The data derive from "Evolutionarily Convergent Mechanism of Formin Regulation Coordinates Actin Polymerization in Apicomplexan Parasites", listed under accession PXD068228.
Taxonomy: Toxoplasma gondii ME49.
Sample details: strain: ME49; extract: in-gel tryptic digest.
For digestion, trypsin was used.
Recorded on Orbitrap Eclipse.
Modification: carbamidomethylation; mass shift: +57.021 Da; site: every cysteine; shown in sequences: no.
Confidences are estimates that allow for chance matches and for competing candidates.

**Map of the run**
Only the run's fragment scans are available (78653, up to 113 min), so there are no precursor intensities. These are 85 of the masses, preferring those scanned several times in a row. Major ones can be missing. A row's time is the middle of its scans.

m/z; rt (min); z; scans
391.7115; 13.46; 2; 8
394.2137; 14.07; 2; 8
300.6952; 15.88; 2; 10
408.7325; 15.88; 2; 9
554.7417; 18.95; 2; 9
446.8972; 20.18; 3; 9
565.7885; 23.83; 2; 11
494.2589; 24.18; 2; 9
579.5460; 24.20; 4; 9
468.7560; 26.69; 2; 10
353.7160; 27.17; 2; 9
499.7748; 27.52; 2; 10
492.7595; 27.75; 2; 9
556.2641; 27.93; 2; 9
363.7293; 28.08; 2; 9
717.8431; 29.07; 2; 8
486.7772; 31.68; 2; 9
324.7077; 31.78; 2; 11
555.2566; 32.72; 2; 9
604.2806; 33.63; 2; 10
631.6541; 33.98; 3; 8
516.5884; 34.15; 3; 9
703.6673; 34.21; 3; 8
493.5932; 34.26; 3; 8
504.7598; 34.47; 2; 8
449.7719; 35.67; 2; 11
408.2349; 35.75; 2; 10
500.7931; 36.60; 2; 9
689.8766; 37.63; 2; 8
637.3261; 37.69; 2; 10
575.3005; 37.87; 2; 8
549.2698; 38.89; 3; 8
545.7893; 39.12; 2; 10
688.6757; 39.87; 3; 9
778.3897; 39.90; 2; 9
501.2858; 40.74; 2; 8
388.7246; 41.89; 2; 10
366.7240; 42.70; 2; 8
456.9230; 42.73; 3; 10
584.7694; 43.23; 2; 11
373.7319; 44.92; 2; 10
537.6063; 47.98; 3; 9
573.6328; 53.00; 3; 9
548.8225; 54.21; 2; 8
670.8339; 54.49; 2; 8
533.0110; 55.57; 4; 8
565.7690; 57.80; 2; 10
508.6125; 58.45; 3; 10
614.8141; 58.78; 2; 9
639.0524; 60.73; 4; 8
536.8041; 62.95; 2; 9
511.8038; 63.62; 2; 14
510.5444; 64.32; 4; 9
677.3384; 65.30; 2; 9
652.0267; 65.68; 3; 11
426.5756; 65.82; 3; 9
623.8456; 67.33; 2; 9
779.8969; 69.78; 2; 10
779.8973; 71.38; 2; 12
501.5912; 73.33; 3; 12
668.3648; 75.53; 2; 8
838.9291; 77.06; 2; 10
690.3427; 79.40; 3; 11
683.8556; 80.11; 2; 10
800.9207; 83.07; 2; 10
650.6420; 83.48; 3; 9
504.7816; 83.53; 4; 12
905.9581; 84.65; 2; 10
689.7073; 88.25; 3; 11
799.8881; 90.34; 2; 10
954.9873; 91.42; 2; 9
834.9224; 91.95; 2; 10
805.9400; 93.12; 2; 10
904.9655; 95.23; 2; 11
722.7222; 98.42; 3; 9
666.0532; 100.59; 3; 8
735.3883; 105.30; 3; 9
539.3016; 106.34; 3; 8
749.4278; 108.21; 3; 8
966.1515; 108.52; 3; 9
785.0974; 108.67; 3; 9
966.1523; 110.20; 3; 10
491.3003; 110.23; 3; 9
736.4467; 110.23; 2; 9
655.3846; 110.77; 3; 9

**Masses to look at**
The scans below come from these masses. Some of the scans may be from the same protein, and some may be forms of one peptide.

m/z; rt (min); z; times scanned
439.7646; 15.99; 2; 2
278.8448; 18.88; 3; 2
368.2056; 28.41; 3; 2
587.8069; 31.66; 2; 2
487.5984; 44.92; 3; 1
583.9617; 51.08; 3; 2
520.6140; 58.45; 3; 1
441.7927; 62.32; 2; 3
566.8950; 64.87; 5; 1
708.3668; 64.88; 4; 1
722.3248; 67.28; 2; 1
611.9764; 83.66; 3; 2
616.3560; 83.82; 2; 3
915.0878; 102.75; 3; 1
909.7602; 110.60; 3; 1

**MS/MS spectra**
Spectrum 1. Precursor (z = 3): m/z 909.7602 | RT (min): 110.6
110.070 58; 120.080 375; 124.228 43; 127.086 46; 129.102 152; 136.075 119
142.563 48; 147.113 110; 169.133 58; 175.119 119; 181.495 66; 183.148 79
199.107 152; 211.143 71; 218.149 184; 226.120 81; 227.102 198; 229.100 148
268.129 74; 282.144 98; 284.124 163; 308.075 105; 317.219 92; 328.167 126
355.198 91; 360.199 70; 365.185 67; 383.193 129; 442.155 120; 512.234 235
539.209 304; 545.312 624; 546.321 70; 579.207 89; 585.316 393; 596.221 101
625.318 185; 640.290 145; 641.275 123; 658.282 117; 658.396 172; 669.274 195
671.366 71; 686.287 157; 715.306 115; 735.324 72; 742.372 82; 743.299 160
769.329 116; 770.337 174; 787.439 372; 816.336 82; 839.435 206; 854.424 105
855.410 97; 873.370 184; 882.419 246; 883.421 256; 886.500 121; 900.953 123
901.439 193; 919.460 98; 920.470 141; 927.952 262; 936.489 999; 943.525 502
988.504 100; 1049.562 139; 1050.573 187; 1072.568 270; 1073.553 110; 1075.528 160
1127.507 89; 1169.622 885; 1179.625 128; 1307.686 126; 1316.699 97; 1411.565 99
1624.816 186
Peak annotations: 147.113 = y1 | 218.149 = y2 | 317.219 = y3 | 545.312 = y5 | 658.396 = y6 | 787.439 = y7 | 886.500 = y8 | 943.525 = y9 | 1072.568 = y10 | 1169.622 = y11 | 585.316 = y11^2 | 1316.699 = y12 | 927.952 = y17^2 | 669.274 = b5 | 816.336 = b6 | 873.370 = b7 | 1411.565 = b12 | 129.102 = y1-18 | 641.275 = a5 | 284.124 = internal-PEG | 328.167 = internal-PMV | 383.193 = internal-PEGV | 442.155 = internal-PNDD | 512.234 = internal-PEGVE | 539.209 = internal-PPNDD | 625.318 = internal-PEGVEL | 120.080 = imm(F)
Putative IDs:
1) FTM[+15.9949]CLFGPPNDDFPEGVELPMVAK (99%)
Protein: Anonymous antigen-1, putative (TGME49_312630, S8ERI9)

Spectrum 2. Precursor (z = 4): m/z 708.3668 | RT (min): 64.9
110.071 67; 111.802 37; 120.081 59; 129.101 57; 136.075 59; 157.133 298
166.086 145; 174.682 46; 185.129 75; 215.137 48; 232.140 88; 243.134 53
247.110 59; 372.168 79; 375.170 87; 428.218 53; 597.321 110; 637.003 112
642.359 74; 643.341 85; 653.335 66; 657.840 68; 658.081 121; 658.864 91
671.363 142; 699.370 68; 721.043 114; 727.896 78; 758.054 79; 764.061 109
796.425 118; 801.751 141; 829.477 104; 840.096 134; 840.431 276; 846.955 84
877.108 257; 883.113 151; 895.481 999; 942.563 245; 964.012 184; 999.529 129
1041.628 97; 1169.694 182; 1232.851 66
Peak annotations: 232.140 = y2 | 642.359 = y6 | 671.363 = y12^2 | 727.896 = y13^2 | 796.425 = y14^2 | 846.955 = y15^2 | 895.481 = y16^2 | 597.321 = y16^3 | 964.012 = y17^2 | 999.529 = y18^2 | 721.043 = y19^3 | 764.061 = y20^3 | 801.751 = y21^3 | 840.096 = y22^3 | 185.129 = b2 | 428.218 = b4 | 157.133 = a2 | 215.137 = internal-LE-28 | 243.134 = internal-LE | 372.168 = internal-YAH | 110.071 = imm(H) | 136.075 = imm(Y) | 840.431 = y22^3+i
Putative IDs:
1) AIQDLEYAHPTHIQAACLRPALEGR (99%)
Protein: DEAD/DEAH box RNA helicase family protein (TGME49_219200, S8EN05)

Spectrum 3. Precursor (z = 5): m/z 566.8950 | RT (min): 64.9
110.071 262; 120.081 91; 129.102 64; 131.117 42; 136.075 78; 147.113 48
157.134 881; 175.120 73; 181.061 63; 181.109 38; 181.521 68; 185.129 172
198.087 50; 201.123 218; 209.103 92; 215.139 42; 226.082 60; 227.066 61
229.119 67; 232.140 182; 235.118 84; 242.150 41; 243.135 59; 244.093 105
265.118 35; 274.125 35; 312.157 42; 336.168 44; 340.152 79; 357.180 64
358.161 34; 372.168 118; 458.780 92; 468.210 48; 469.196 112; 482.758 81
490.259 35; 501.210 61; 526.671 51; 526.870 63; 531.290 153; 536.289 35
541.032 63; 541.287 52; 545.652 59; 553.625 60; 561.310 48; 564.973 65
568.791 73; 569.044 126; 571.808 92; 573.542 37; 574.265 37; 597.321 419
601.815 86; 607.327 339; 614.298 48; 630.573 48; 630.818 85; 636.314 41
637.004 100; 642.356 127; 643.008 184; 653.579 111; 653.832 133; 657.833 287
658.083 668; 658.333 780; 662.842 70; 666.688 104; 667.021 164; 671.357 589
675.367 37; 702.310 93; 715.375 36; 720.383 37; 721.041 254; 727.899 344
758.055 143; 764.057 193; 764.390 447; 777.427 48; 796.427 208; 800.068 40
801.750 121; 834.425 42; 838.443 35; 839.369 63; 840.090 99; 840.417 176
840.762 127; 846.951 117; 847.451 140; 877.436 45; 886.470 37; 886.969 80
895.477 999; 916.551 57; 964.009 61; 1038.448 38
Same neutral mass as scan 2, in a different charge state and at about the same time. Shared peaks include that scan's y15^2, y16^2, y16^3, y17^2, y19^3, y20^3, y21^3 and y22^3.
Peak annotations: 175.120 = y1 | 232.140 = y2 | 642.356 = y6 | 536.289 = y9^2 | 571.808 = y10^2 | 607.327 = y11^2 | 671.357 = y12^2 | 727.899 = y13^2 | 796.427 = y14^2 | 531.290 = y14^3 | 846.951 = y15^2 | 564.973 = y15^3 | 895.477 = y16^2 | 597.321 = y16^3 | 964.009 = y17^2 | 643.008 = y17^3 | 666.688 = y18^3 | 721.041 = y19^3 | 764.057 = y20^3 | 801.750 = y21^3 | 840.090 = y22^3 | 185.129 = b2 | 662.842 = y12-17^2 | 838.443 = y15-17^2 | 886.470 = y16-18^2 | 886.969 = y16-17^2 | 157.134 = a2 | 181.109 = internal-AH-28 | 201.123 = internal-DL-28 | 209.103 = internal-AH | 215.139 = internal-LE-28 | 229.119 = internal-DL | 235.118 = internal-HP | 242.150 = internal-IQ | 243.135 = internal-LE | 244.093 = internal-QD | 336.168 = internal-HPT | 340.152 = internal-DLE-18 | 357.180 = internal-IQD | 358.161 = internal-DLE | 372.168 = internal-YAH | 501.210 = internal-EYAH | 110.071 = imm(H) | 136.075 = imm(Y) | 667.021 = y18^3+i | 764.390 = y20^3+i | 840.417 = y22^3+i | 847.451 = y15^2+i
Putative IDs:
1) AIQDLEYAHPTHIQAACLRPALEGR (99%)
Protein: DEAD/DEAH box RNA helicase family protein (TGME49_219200, S8EN05)

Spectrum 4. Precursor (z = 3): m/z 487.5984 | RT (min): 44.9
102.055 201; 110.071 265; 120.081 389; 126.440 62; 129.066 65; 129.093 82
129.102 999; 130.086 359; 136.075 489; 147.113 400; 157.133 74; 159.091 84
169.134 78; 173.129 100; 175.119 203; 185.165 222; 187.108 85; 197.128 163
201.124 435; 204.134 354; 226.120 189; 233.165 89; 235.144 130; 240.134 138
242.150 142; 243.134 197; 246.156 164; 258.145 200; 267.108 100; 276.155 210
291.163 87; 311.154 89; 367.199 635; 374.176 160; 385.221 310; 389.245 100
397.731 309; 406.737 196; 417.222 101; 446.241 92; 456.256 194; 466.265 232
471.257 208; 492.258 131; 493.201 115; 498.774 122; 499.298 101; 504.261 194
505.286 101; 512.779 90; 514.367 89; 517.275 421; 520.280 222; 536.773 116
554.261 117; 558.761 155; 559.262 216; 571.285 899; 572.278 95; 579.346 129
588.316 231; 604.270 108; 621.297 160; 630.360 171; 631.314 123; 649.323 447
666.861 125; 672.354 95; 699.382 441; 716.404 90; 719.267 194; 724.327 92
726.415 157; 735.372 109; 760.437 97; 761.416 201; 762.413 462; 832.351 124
Peak annotations: 147.113 = y1 | 276.155 = y2 | 389.245 = y3 | 520.280 = y4 | 649.323 = y5 | 762.413 = y6 | 385.221 = b3 | 456.256 = b4 | 571.285 = b5 | 699.382 = b6 | 406.737 = b7^2 | 471.257 = b8^2 | 536.773 = b9^2 | 129.102 = y1-18 | 130.086 = y1-17 | 258.145 = y2-18 | 631.314 = y5-18 | 554.261 = b5-17 | 397.731 = b7-18^2 | 374.176 = internal-LEM | 102.055 = imm(E)
Putative IDs:
1) RIDADKLEMLEK (99%)
Protein: DEAD/DEAH box RNA helicase family protein (TGME49_219200, S8EN05)

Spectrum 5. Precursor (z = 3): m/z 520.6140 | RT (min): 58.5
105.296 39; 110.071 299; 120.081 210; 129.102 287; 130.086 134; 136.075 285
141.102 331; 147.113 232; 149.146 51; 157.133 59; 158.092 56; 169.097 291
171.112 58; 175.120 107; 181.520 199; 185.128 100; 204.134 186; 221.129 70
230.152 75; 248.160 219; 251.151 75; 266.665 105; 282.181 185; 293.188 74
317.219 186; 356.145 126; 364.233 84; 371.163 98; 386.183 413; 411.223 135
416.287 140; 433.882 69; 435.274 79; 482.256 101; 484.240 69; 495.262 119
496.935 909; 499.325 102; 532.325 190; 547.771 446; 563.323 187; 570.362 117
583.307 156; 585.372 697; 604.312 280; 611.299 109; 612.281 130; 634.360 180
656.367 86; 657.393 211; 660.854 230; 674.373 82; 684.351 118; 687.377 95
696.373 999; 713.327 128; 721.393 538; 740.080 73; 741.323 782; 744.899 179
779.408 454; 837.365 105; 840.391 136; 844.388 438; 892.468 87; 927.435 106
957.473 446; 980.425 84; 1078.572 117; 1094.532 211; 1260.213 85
Peak annotations: 147.113 = y1 | 248.160 = y2 | 411.223 = y3 | 482.256 = y4 | 583.307 = y5 | 684.351 = y6 | 844.388 = y7 | 957.473 = y8 | 1094.532 = y9 | 547.771 = y9^2 | 604.312 = y10^2 | 660.854 = y11^2 | 696.373 = y12^2 | 744.899 = y13^2 | 496.935 = y13^3 | 169.097 = b2 | 1078.572 = b10 | 129.102 = y1-18 | 130.086 = y1-17 | 230.152 = y2-18 | 141.102 = a2 | 282.181 = internal-PAL | 364.233 = internal-LLH | 435.274 = internal-ALLH | 532.325 = internal-PALLH | 110.071 = imm(H) | 136.075 = imm(Y)
Putative IDs:
1) APALLHLCTTAYTK (99%)
Protein: DEAD/DEAH box RNA helicase family protein (TGME49_219200, S8EN05)
Probably mixed in: TFHPEEVSAM[+15.9949]VLGK [z=3] - 204.134 = y2 | 317.219 = y3 | 386.183 = b3 | 416.287 = y4 | 563.323 = y5 | 612.281 = b5 | 634.360 = y6 | 721.393 = y7 | 741.323 = b6 | 840.391 = b7

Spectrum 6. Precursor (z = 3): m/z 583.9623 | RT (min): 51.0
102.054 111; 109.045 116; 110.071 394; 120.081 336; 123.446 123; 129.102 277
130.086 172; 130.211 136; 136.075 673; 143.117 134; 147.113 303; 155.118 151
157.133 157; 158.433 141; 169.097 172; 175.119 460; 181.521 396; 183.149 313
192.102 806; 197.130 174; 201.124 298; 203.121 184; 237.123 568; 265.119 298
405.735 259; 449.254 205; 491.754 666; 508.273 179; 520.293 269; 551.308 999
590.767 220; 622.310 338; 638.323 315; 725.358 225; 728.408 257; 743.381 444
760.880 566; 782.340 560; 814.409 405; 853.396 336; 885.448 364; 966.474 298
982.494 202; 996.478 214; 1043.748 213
Peak annotations: 147.113 = y1 | 508.273 = y4 | 782.340 = y7 | 853.396 = y8 | 966.474 = y9 | 638.323 = y12^2 | 743.381 = y14^2 | 265.119 = b2 | 129.102 = y1-18 | 130.086 = y1-17 | 237.123 = a2 | 110.071 = imm(H) | 136.075 = imm(Y)
Putative IDs:
1) YTPITHALACGGM[+15.9949]TLK (90%)
Protein: DEAD/DEAH box RNA helicase family protein (TGME49_219200, S8EN05)

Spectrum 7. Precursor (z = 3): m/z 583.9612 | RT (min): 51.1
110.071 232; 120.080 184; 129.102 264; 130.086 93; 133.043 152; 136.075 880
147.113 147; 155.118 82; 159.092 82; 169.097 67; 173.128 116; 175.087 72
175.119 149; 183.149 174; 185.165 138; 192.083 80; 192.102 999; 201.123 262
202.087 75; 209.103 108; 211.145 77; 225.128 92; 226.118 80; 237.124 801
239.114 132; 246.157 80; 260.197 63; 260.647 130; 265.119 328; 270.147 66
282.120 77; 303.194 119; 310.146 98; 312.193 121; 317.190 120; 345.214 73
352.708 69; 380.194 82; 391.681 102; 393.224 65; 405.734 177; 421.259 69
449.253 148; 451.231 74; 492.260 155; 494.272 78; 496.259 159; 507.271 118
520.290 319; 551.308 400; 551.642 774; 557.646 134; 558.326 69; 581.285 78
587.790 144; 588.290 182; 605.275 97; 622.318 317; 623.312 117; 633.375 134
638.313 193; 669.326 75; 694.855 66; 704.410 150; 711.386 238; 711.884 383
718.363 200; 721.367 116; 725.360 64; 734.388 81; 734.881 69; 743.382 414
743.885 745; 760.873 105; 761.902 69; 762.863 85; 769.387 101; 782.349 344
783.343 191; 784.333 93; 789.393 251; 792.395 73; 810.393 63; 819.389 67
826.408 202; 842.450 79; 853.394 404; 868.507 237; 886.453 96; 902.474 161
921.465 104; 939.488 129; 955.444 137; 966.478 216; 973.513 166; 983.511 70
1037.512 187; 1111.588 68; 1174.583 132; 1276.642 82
The same precursor as scan 6 and at about the same time. Recurring here: scan 6's b2, y1, y7, y8, y9, y12^2 and y14^2.
Peak annotations: 147.113 = y1 | 260.197 = y2 | 622.318 = y6 | 782.349 = y7 | 391.681 = y7^2 | 853.394 = y8 | 966.478 = y9 | 1037.512 = y10 | 587.790 = y11^2 | 638.313 = y12^2 | 694.855 = y13^2 | 743.382 = y14^2 | 265.119 = b2 | 129.102 = y1-18 | 130.086 = y1-17 | 558.326 = y6-64 | 789.393 = y8-64 | 902.474 = y9-64 | 973.513 = y10-64 | 711.386 = y14-64^2 | 237.124 = a2 | 312.193 = internal-TPI | 449.253 = internal-PITH | 520.290 = internal-PITHA | 633.375 = internal-PITHAL | 110.071 = imm(H) | 133.043 = imm(C(cam)) | 136.075 = imm(Y) | 588.290 = y11^2+i | 711.884 = y14-64^2+i | 743.885 = y14^2+i
Putative IDs:
1) YTPITHALACGGM[+15.9949]TLK (99%)
Protein: DEAD/DEAH box RNA helicase family protein (TGME49_219200, S8EN05)
Probably mixed in: GSHWLQEECDNFAR [z=3] - 175.119 = y1 | 246.157 = y2 | 282.120 = b3 | 393.224 = y3 | 507.271 = y4 | 581.285 = b5

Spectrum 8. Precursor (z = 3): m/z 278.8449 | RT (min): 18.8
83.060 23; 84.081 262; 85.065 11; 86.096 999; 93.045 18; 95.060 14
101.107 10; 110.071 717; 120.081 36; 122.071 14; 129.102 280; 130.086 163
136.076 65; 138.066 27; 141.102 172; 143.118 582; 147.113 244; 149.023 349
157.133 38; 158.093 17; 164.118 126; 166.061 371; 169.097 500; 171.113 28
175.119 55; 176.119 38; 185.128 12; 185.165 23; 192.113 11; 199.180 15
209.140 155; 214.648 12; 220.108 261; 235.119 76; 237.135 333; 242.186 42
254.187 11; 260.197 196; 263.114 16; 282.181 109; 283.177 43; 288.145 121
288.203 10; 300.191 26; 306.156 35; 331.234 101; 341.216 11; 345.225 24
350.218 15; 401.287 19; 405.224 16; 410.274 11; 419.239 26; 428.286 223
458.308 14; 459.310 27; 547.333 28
Peak annotations: 147.113 = y1 | 260.197 = y2 | 331.234 = y3 | 428.286 = y4 | 214.648 = y4^2 | 283.177 = y5^2 | 171.113 = b2 | 129.102 = y1-18 | 130.086 = y1-17 | 410.274 = y4-18 | 143.118 = a2 | 242.186 = a3 | 141.102 = internal-PA-28 | 157.133 = internal-AL-28 | 169.097 = internal-PA | 185.128 = internal-AL | 209.140 = internal-VH-28 | 235.119 = internal-HP | 237.135 = internal-VH | 282.181 = internal-PAL | 306.156 = internal-HPA | 350.218 = internal-LVH | 405.224 = internal-VHPA | 419.239 = internal-HPAL | 84.081 = imm(K-17) | 86.096 = imm(L/I) | 101.107 = imm(K) | 110.071 = imm(H)
Putative IDs:
1) GLVHPALK (99%)
Protein: Anonymous antigen-1, putative (TGME49_312630, S8ERI9)

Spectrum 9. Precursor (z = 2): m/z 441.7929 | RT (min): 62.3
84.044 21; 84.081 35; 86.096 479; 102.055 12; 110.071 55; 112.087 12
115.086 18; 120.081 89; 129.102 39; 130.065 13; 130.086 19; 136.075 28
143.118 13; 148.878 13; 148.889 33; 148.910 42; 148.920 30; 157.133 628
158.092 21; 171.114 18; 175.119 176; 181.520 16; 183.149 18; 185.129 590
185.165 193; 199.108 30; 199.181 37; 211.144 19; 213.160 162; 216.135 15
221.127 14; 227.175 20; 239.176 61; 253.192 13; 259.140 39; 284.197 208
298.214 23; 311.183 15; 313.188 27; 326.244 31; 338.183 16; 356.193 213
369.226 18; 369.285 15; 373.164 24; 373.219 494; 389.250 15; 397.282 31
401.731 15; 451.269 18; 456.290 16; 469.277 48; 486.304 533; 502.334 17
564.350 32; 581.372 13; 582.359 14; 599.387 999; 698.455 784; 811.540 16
Peak annotations: 175.119 = y1 | 373.219 = y3 | 486.304 = y4 | 599.387 = y5 | 698.455 = y6 | 811.540 = y7 | 185.129 = b2 | 284.197 = b3 | 397.282 = b4 | 158.092 = y1-17 | 259.140 = y2-17 | 356.193 = y3-17 | 469.277 = y4-17 | 581.372 = y5-18 | 582.359 = y5-17 | 157.133 = a2 | 369.285 = a4 | 171.114 = internal-PT-28 | 183.149 = internal-LP-28 | 185.165 = internal-LV-28 | 199.108 = internal-PT | 199.181 = internal-LL-28 | 211.144 = internal-LP | 213.160 = internal-LV | 227.175 = internal-LL | 326.244 = internal-LVL | 86.096 = imm(L/I) | 112.087 = imm(R-17)
Putative IDs:
1) ALVLLPTR (99%)
Protein: DEAD/DEAH box RNA helicase family protein (TGME49_219200, S8EN05)

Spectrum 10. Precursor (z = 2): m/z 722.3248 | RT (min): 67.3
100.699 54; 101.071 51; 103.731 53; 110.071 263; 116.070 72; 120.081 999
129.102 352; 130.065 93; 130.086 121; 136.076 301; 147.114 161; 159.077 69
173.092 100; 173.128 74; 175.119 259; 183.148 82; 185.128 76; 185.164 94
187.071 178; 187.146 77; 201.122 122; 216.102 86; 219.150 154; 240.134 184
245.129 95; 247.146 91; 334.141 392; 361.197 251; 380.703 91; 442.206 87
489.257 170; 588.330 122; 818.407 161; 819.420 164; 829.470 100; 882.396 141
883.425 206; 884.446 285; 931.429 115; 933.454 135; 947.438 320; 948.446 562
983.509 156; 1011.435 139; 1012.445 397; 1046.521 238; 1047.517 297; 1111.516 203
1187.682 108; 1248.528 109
Peak annotations: 175.119 = y1 | 361.197 = y2 | 489.257 = y3 | 588.330 = y4 | 882.396 = y6 | 1011.435 = y7 | 187.071 = b2 | 334.141 = b3 | 947.438 = y7-64 | 159.077 = a2 | 101.071 = imm(Q) | 120.081 = imm(F)
Putative IDs:
1) DAFVEM[+15.9949]M[+15.9949]VQWR (99%)
Protein: Anonymous antigen-1, putative (TGME49_312630, S8ERI9)

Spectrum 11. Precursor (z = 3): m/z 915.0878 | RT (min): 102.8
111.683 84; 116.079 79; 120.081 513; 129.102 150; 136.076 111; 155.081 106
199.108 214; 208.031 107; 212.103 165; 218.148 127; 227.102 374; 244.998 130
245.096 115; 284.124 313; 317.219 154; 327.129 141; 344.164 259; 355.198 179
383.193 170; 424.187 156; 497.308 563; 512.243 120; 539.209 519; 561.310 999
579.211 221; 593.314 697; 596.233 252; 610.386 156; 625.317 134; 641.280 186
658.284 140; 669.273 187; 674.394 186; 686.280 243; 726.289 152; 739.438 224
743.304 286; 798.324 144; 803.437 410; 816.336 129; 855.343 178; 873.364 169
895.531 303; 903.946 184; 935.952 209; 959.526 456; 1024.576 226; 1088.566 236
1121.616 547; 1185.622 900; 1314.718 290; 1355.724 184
Compared with scan 1, this peptide measures about 15.98 Da heavier. The peaks in common include scan 1's b5, b6, b7, y2 and y3. Shifted by that mass: scan 1's y6 to 674.394, y7 to 803.437, y9 to 959.526, y10 to 1088.566, y11 to 1185.622.
Peak annotations: 218.148 = y2 | 317.219 = y3 | 561.310 = y5 | 674.394 = y6 | 803.437 = y7 | 959.526 = y9 | 1088.566 = y10 | 1185.622 = y11 | 593.314 = y11^2 | 935.952 = y17^2 | 669.273 = b5 | 816.336 = b6 | 873.364 = b7 | 129.102 = y1-18 | 497.308 = y5-64 | 739.438 = y7-64 | 895.531 = y9-64 | 1024.576 = y10-64 | 1121.616 = y11-64 | 903.946 = y17-64^2 | 798.324 = b6-18 | 641.280 = a5 | 155.081 = internal-GP | 199.108 = internal-PE-28 | 212.103 = internal-PN | 227.102 = internal-PE | 245.096 = internal-PM[+15.9949] | 284.124 = internal-PEG | 327.129 = internal-PND | 344.164 = internal-PM[+15.9949]V | 383.193 = internal-PEGV | 424.187 = internal-PPND | 539.209 = internal-PPNDD | 625.317 = internal-PEGVEL | 686.280 = internal-PPNDDF | 120.081 = imm(F)
Putative IDs:
1) FTM[+15.9949]CLFGPPNDDFPEGVELPM[+15.9949]VAK (90%)
Protein: Anonymous antigen-1, putative (TGME49_312630, S8ERI9)

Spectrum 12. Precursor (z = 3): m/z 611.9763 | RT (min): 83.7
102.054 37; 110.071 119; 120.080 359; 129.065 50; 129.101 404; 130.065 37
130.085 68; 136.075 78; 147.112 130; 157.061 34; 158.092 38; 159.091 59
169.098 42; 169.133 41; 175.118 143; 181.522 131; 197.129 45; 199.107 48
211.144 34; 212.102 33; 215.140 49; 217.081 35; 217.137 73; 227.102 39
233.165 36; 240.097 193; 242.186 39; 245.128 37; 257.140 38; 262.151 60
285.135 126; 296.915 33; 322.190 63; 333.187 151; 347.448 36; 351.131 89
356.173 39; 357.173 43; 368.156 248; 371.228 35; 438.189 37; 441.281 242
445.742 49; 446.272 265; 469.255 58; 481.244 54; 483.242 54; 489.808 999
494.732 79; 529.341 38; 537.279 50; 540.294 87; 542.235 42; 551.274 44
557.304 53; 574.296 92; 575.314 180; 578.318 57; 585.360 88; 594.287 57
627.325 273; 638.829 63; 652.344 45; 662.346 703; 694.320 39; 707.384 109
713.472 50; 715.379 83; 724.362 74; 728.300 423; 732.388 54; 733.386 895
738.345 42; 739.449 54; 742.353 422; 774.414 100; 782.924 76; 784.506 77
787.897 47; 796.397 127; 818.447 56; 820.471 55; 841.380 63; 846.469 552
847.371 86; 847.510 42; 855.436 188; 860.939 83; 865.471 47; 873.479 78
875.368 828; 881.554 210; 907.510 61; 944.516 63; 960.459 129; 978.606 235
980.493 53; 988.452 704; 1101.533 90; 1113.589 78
Peak annotations: 175.118 = y1 | 262.151 = y2 | 333.187 = y3 | 446.272 = y4 | 575.314 = y5 | 662.346 = y6 | 733.386 = y7 | 846.469 = y8 | 285.135 = b2 | 356.173 = b3 | 542.235 = b5 | 728.300 = b7 | 875.368 = b8 | 438.189 = b8^2 | 988.452 = b9 | 494.732 = b9^2 | 1101.533 = b10 | 551.274 = b10^2 | 158.092 = y1-17 | 245.128 = y2-17 | 557.304 = y5-18 | 715.379 = y7-18 | 257.140 = a2 | 847.371 = a8 | 960.459 = a9 | 129.065 = internal-AG | 217.081 = internal-SE | 102.054 = imm(E) | 110.071 = imm(H) | 120.080 = imm(F)
Putative IDs:
1) FHAGEADFLLASELASR (99%)
Protein: DEAD/DEAH box RNA helicase family protein (TGME49_219200, S8EN05)

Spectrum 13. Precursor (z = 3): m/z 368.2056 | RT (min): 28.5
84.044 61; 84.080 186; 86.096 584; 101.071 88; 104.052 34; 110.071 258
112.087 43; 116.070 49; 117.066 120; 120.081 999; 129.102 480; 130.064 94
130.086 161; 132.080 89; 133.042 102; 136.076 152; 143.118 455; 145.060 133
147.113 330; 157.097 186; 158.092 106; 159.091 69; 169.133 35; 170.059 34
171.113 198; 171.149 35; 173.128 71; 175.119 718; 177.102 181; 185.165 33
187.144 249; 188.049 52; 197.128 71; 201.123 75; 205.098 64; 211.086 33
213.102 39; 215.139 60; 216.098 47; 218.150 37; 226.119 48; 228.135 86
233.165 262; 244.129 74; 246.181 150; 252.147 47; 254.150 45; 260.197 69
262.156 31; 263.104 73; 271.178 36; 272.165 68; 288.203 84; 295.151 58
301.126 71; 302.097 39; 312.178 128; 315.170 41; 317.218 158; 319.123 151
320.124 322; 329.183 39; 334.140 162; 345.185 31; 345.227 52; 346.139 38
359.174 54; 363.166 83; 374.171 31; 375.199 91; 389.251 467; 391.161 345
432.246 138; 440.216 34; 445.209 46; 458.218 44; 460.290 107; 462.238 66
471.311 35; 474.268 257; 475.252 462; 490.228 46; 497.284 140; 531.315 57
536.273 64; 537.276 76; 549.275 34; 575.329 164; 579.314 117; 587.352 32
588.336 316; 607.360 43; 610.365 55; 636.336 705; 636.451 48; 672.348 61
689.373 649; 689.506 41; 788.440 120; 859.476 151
Peak annotations: 175.119 = y1 | 312.178 = y2 | 689.373 = y5 | 788.440 = y6 | 859.476 = y7 | 145.060 = b2 | 244.129 = b3 | 315.170 = b4 | 158.092 = y1-17 | 295.151 = y2-17 | 458.218 = y3-17 | 672.348 = y5-17 | 226.119 = b3-18 | 117.066 = a2 | 228.135 = internal-GVA | 86.096 = imm(L/I) | 110.071 = imm(H) | 112.087 = imm(R-17) | 136.076 = imm(Y)
Putative IDs:
1) SGVAVTIYHR (99%)
Protein: DEAD/DEAH box RNA helicase family protein (TGME49_219200, S8EN05)

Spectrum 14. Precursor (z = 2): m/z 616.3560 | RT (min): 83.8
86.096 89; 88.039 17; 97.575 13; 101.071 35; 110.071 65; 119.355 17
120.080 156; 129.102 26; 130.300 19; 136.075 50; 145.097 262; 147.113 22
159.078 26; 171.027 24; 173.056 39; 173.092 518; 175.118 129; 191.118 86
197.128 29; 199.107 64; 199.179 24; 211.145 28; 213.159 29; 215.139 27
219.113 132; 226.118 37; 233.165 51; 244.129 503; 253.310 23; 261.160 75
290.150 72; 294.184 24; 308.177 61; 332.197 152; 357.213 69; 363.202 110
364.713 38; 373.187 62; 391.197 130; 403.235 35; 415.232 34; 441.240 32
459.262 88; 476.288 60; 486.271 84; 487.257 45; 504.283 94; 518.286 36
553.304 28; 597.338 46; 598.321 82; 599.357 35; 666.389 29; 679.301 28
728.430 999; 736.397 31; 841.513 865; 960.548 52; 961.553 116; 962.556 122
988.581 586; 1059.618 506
Peak annotations: 175.118 = y1 | 308.177 = y5^2 | 728.430 = y6 | 841.513 = y7 | 988.581 = y8 | 1059.618 = y9 | 173.092 = b2 | 244.129 = b3 | 391.197 = b4 | 504.283 = b5 | 597.338 = y5-18 | 598.321 = y5-17 | 226.118 = b3-18 | 373.187 = b4-18 | 486.271 = b5-18 | 599.357 = b6-18 | 145.097 = a2 | 363.202 = a4 | 476.288 = a5 | 191.118 = internal-AF-28 | 197.128 = internal-TL-18 | 199.107 = internal-PT | 211.145 = internal-LP | 215.139 = internal-TL | 219.113 = internal-AF | 233.165 = internal-FL-28 | 261.160 = internal-FL | 290.150 = internal-AAF | 332.197 = internal-AFL | 403.235 = internal-AAFL | 86.096 = imm(L/I) | 120.080 = imm(F)
Putative IDs:
1) TAAFLLPTLER (99%)
Protein: DEAD/DEAH box RNA helicase family protein (TGME49_219200, S8EN05)

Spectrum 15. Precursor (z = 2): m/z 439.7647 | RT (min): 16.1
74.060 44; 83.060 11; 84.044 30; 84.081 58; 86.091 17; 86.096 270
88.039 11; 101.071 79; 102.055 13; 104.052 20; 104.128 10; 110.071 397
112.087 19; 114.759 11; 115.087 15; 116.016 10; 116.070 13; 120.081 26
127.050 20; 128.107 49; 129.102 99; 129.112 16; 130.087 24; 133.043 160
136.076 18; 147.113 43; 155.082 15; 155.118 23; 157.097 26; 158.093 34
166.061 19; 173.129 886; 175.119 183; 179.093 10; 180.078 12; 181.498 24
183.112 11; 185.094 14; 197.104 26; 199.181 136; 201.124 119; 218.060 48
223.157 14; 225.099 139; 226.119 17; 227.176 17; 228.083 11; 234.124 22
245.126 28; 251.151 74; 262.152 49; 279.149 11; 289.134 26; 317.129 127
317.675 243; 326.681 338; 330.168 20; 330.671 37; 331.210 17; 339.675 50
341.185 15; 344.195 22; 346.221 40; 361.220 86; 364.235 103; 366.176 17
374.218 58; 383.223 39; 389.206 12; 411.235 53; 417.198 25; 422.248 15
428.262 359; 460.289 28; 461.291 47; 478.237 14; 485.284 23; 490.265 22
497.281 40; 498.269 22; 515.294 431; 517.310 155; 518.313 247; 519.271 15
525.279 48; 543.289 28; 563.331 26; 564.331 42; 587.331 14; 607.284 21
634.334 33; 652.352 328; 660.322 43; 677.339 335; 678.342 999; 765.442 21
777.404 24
Peak annotations: 175.119 = y1 | 331.210 = y3 | 428.262 = y4 | 515.294 = y5 | 652.352 = y6 | 326.681 = y6^2 | 765.442 = y7 | 383.223 = y7^2 | 227.176 = b2 | 364.235 = b3 | 158.093 = y1-17 | 411.235 = y4-17 | 497.281 = y5-18 | 498.269 = y5-17 | 317.675 = y6-18^2 | 374.218 = y7-18^2 | 346.221 = b3-18 | 587.331 = b6-18 | 199.181 = a2 | 341.185 = internal-SPGV | 86.096 = imm(L/I) | 110.071 = imm(H) | 112.087 = imm(R-17) | 129.112 = imm(R)
Putative IDs:
1) LLHSPGVR (99%)
Protein: DEAD/DEAH box RNA helicase family protein (TGME49_219200, S8EN05)

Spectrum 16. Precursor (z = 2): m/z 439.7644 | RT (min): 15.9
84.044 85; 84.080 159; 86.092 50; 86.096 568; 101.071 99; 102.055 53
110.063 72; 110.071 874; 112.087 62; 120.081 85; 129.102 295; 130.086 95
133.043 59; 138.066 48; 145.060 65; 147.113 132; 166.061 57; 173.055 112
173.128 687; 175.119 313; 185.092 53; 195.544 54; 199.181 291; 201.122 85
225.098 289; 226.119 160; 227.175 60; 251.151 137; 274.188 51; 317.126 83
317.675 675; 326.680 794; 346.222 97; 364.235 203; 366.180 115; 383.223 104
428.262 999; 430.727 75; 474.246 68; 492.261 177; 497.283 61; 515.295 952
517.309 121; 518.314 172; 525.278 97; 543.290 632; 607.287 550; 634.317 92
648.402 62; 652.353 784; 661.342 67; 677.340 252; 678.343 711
Same precursor as scan 15 and at about the same time. Shared peaks include scan 15's b2, b3, y1, y4, y5, y6, y6^2 and y7^2.
Peak annotations: 175.119 = y1 | 274.188 = y2 | 428.262 = y4 | 515.295 = y5 | 652.353 = y6 | 326.680 = y6^2 | 383.223 = y7^2 | 227.175 = b2 | 364.235 = b3 | 497.283 = y5-18 | 317.675 = y6-18^2 | 346.222 = b3-18 | 199.181 = a2 | 185.092 = internal-SP | 225.098 = internal-HS | 251.151 = internal-LH | 86.096 = imm(L/I) | 110.071 = imm(H) | 112.087 = imm(R-17)
Putative IDs:
1) LLHSPGVR (99%)
Protein: DEAD/DEAH box RNA helicase family protein (TGME49_219200, S8EN05)

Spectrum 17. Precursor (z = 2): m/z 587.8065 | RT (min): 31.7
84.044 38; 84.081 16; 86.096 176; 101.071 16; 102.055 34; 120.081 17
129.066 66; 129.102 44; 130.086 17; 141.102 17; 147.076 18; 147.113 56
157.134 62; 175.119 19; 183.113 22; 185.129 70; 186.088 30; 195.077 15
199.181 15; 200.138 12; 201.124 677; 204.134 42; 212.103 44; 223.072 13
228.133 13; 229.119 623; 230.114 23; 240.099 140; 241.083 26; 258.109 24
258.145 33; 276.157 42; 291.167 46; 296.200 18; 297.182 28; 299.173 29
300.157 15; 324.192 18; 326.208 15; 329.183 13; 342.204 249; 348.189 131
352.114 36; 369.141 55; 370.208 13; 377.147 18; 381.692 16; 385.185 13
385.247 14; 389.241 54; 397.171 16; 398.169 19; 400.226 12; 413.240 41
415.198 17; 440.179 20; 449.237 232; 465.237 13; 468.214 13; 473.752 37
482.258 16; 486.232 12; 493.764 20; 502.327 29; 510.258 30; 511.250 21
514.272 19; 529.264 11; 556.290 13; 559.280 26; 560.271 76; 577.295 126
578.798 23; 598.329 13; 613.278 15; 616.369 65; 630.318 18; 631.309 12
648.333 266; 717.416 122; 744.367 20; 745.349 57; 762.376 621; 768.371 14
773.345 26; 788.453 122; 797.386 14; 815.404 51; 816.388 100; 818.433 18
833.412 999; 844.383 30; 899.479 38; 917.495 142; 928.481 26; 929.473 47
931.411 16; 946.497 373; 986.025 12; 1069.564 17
Peak annotations: 147.113 = y1 | 204.134 = y2 | 291.167 = y3 | 348.189 = y4 | 449.237 = y5 | 577.295 = y6 | 648.333 = y7 | 762.376 = y8 | 381.692 = y8^2 | 833.412 = y9 | 946.497 = y10 | 473.752 = y10^2 | 229.119 = b2 | 342.204 = b3 | 413.240 = b4 | 129.102 = y1-18 | 130.086 = y1-17 | 559.280 = y6-18 | 560.271 = y6-17 | 630.318 = y7-18 | 631.309 = y7-17 | 744.367 = y8-18 | 745.349 = y8-17 | 815.404 = y9-18 | 816.388 = y9-17 | 928.481 = y10-18 | 929.473 = y10-17 | 465.237 = y10-17^2 | 324.192 = b3-18 | 510.258 = b5-17 | 201.124 = a2 | 385.247 = a4 | 578.798 = parent-18^2 | 157.134 = internal-LA-28 | 185.129 = internal-LA | 186.088 = internal-AN | 212.103 = internal-QT-18 | 230.114 = internal-QT | 299.173 = internal-LAN | 370.208 = internal-LANA | 385.185 = internal-ANAQ | 415.198 = internal-NAQT | 84.044 = imm(Q-17) | 84.081 = imm(K-17) | 86.096 = imm(L/I) | 101.071 = imm(Q)
Putative IDs:
1) DLLANAQTGSGK (99%)
Protein: DEAD/DEAH box RNA helicase family protein (TGME49_219200, S8EN05)

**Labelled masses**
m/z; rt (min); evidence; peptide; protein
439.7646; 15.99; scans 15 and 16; LLHSPGVR; DEAD/DEAH box RNA helicase family protein (S8EN05)
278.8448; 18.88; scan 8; GLVHPALK; Anonymous antigen-1, putative (S8ERI9)
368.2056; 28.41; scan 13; SGVAVTIYHR; DEAD/DEAH box RNA helicase family protein (S8EN05)
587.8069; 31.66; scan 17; DLLANAQTGSGK; DEAD/DEAH box RNA helicase family protein (S8EN05)
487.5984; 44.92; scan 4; RIDADKLEMLEK; DEAD/DEAH box RNA helicase family protein (S8EN05)
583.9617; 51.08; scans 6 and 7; YTPITHALACGGM[+15.9949]TLK; DEAD/DEAH box RNA helicase family protein (S8EN05)
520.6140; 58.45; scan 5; APALLHLCTTAYTK; DEAD/DEAH box RNA helicase family protein (S8EN05)
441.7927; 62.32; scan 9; ALVLLPTR; DEAD/DEAH box RNA helicase family protein (S8EN05)
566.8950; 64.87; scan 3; AIQDLEYAHPTHIQAACLRPALEGR; DEAD/DEAH box RNA helicase family protein (S8EN05)
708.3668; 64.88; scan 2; AIQDLEYAHPTHIQAACLRPALEGR; DEAD/DEAH box RNA helicase family protein (S8EN05)
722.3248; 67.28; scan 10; DAFVEM[+15.9949]M[+15.9949]VQWR; Anonymous antigen-1, putative (S8ERI9)
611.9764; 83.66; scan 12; FHAGEADFLLASELASR; DEAD/DEAH box RNA helicase family protein (S8EN05)
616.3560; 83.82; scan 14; TAAFLLPTLER; DEAD/DEAH box RNA helicase family protein (S8EN05)
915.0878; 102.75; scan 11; FTM[+15.9949]CLFGPPNDDFPEGVELPM[+15.9949]VAK; Anonymous antigen-1, putative (S8ERI9)
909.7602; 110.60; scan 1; FTM[+15.9949]CLFGPPNDDFPEGVELPMVAK; Anonymous antigen-1, putative (S8ERI9)

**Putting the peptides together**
- Scans 1, 8, 10 and 11: 3 peptides of Anonymous antigen-1, putative (TGME49_312630, S8ERI9). These scans cover residues 2572-2579, 2593-2616 and 2622-2632 of its 2639 residues.
- Scans 2, 3, 4, 5, 6, 7, 9, 12, 13, 14, 15, 16 and 17: 10 peptides of DEAD/DEAH box RNA helicase family protein (TGME49_219200, S8EN05). These scans cover residues 238-293, 311-318, 334-349, 493-506, 551-567, 602-611 and 663-674 of its 962 residues.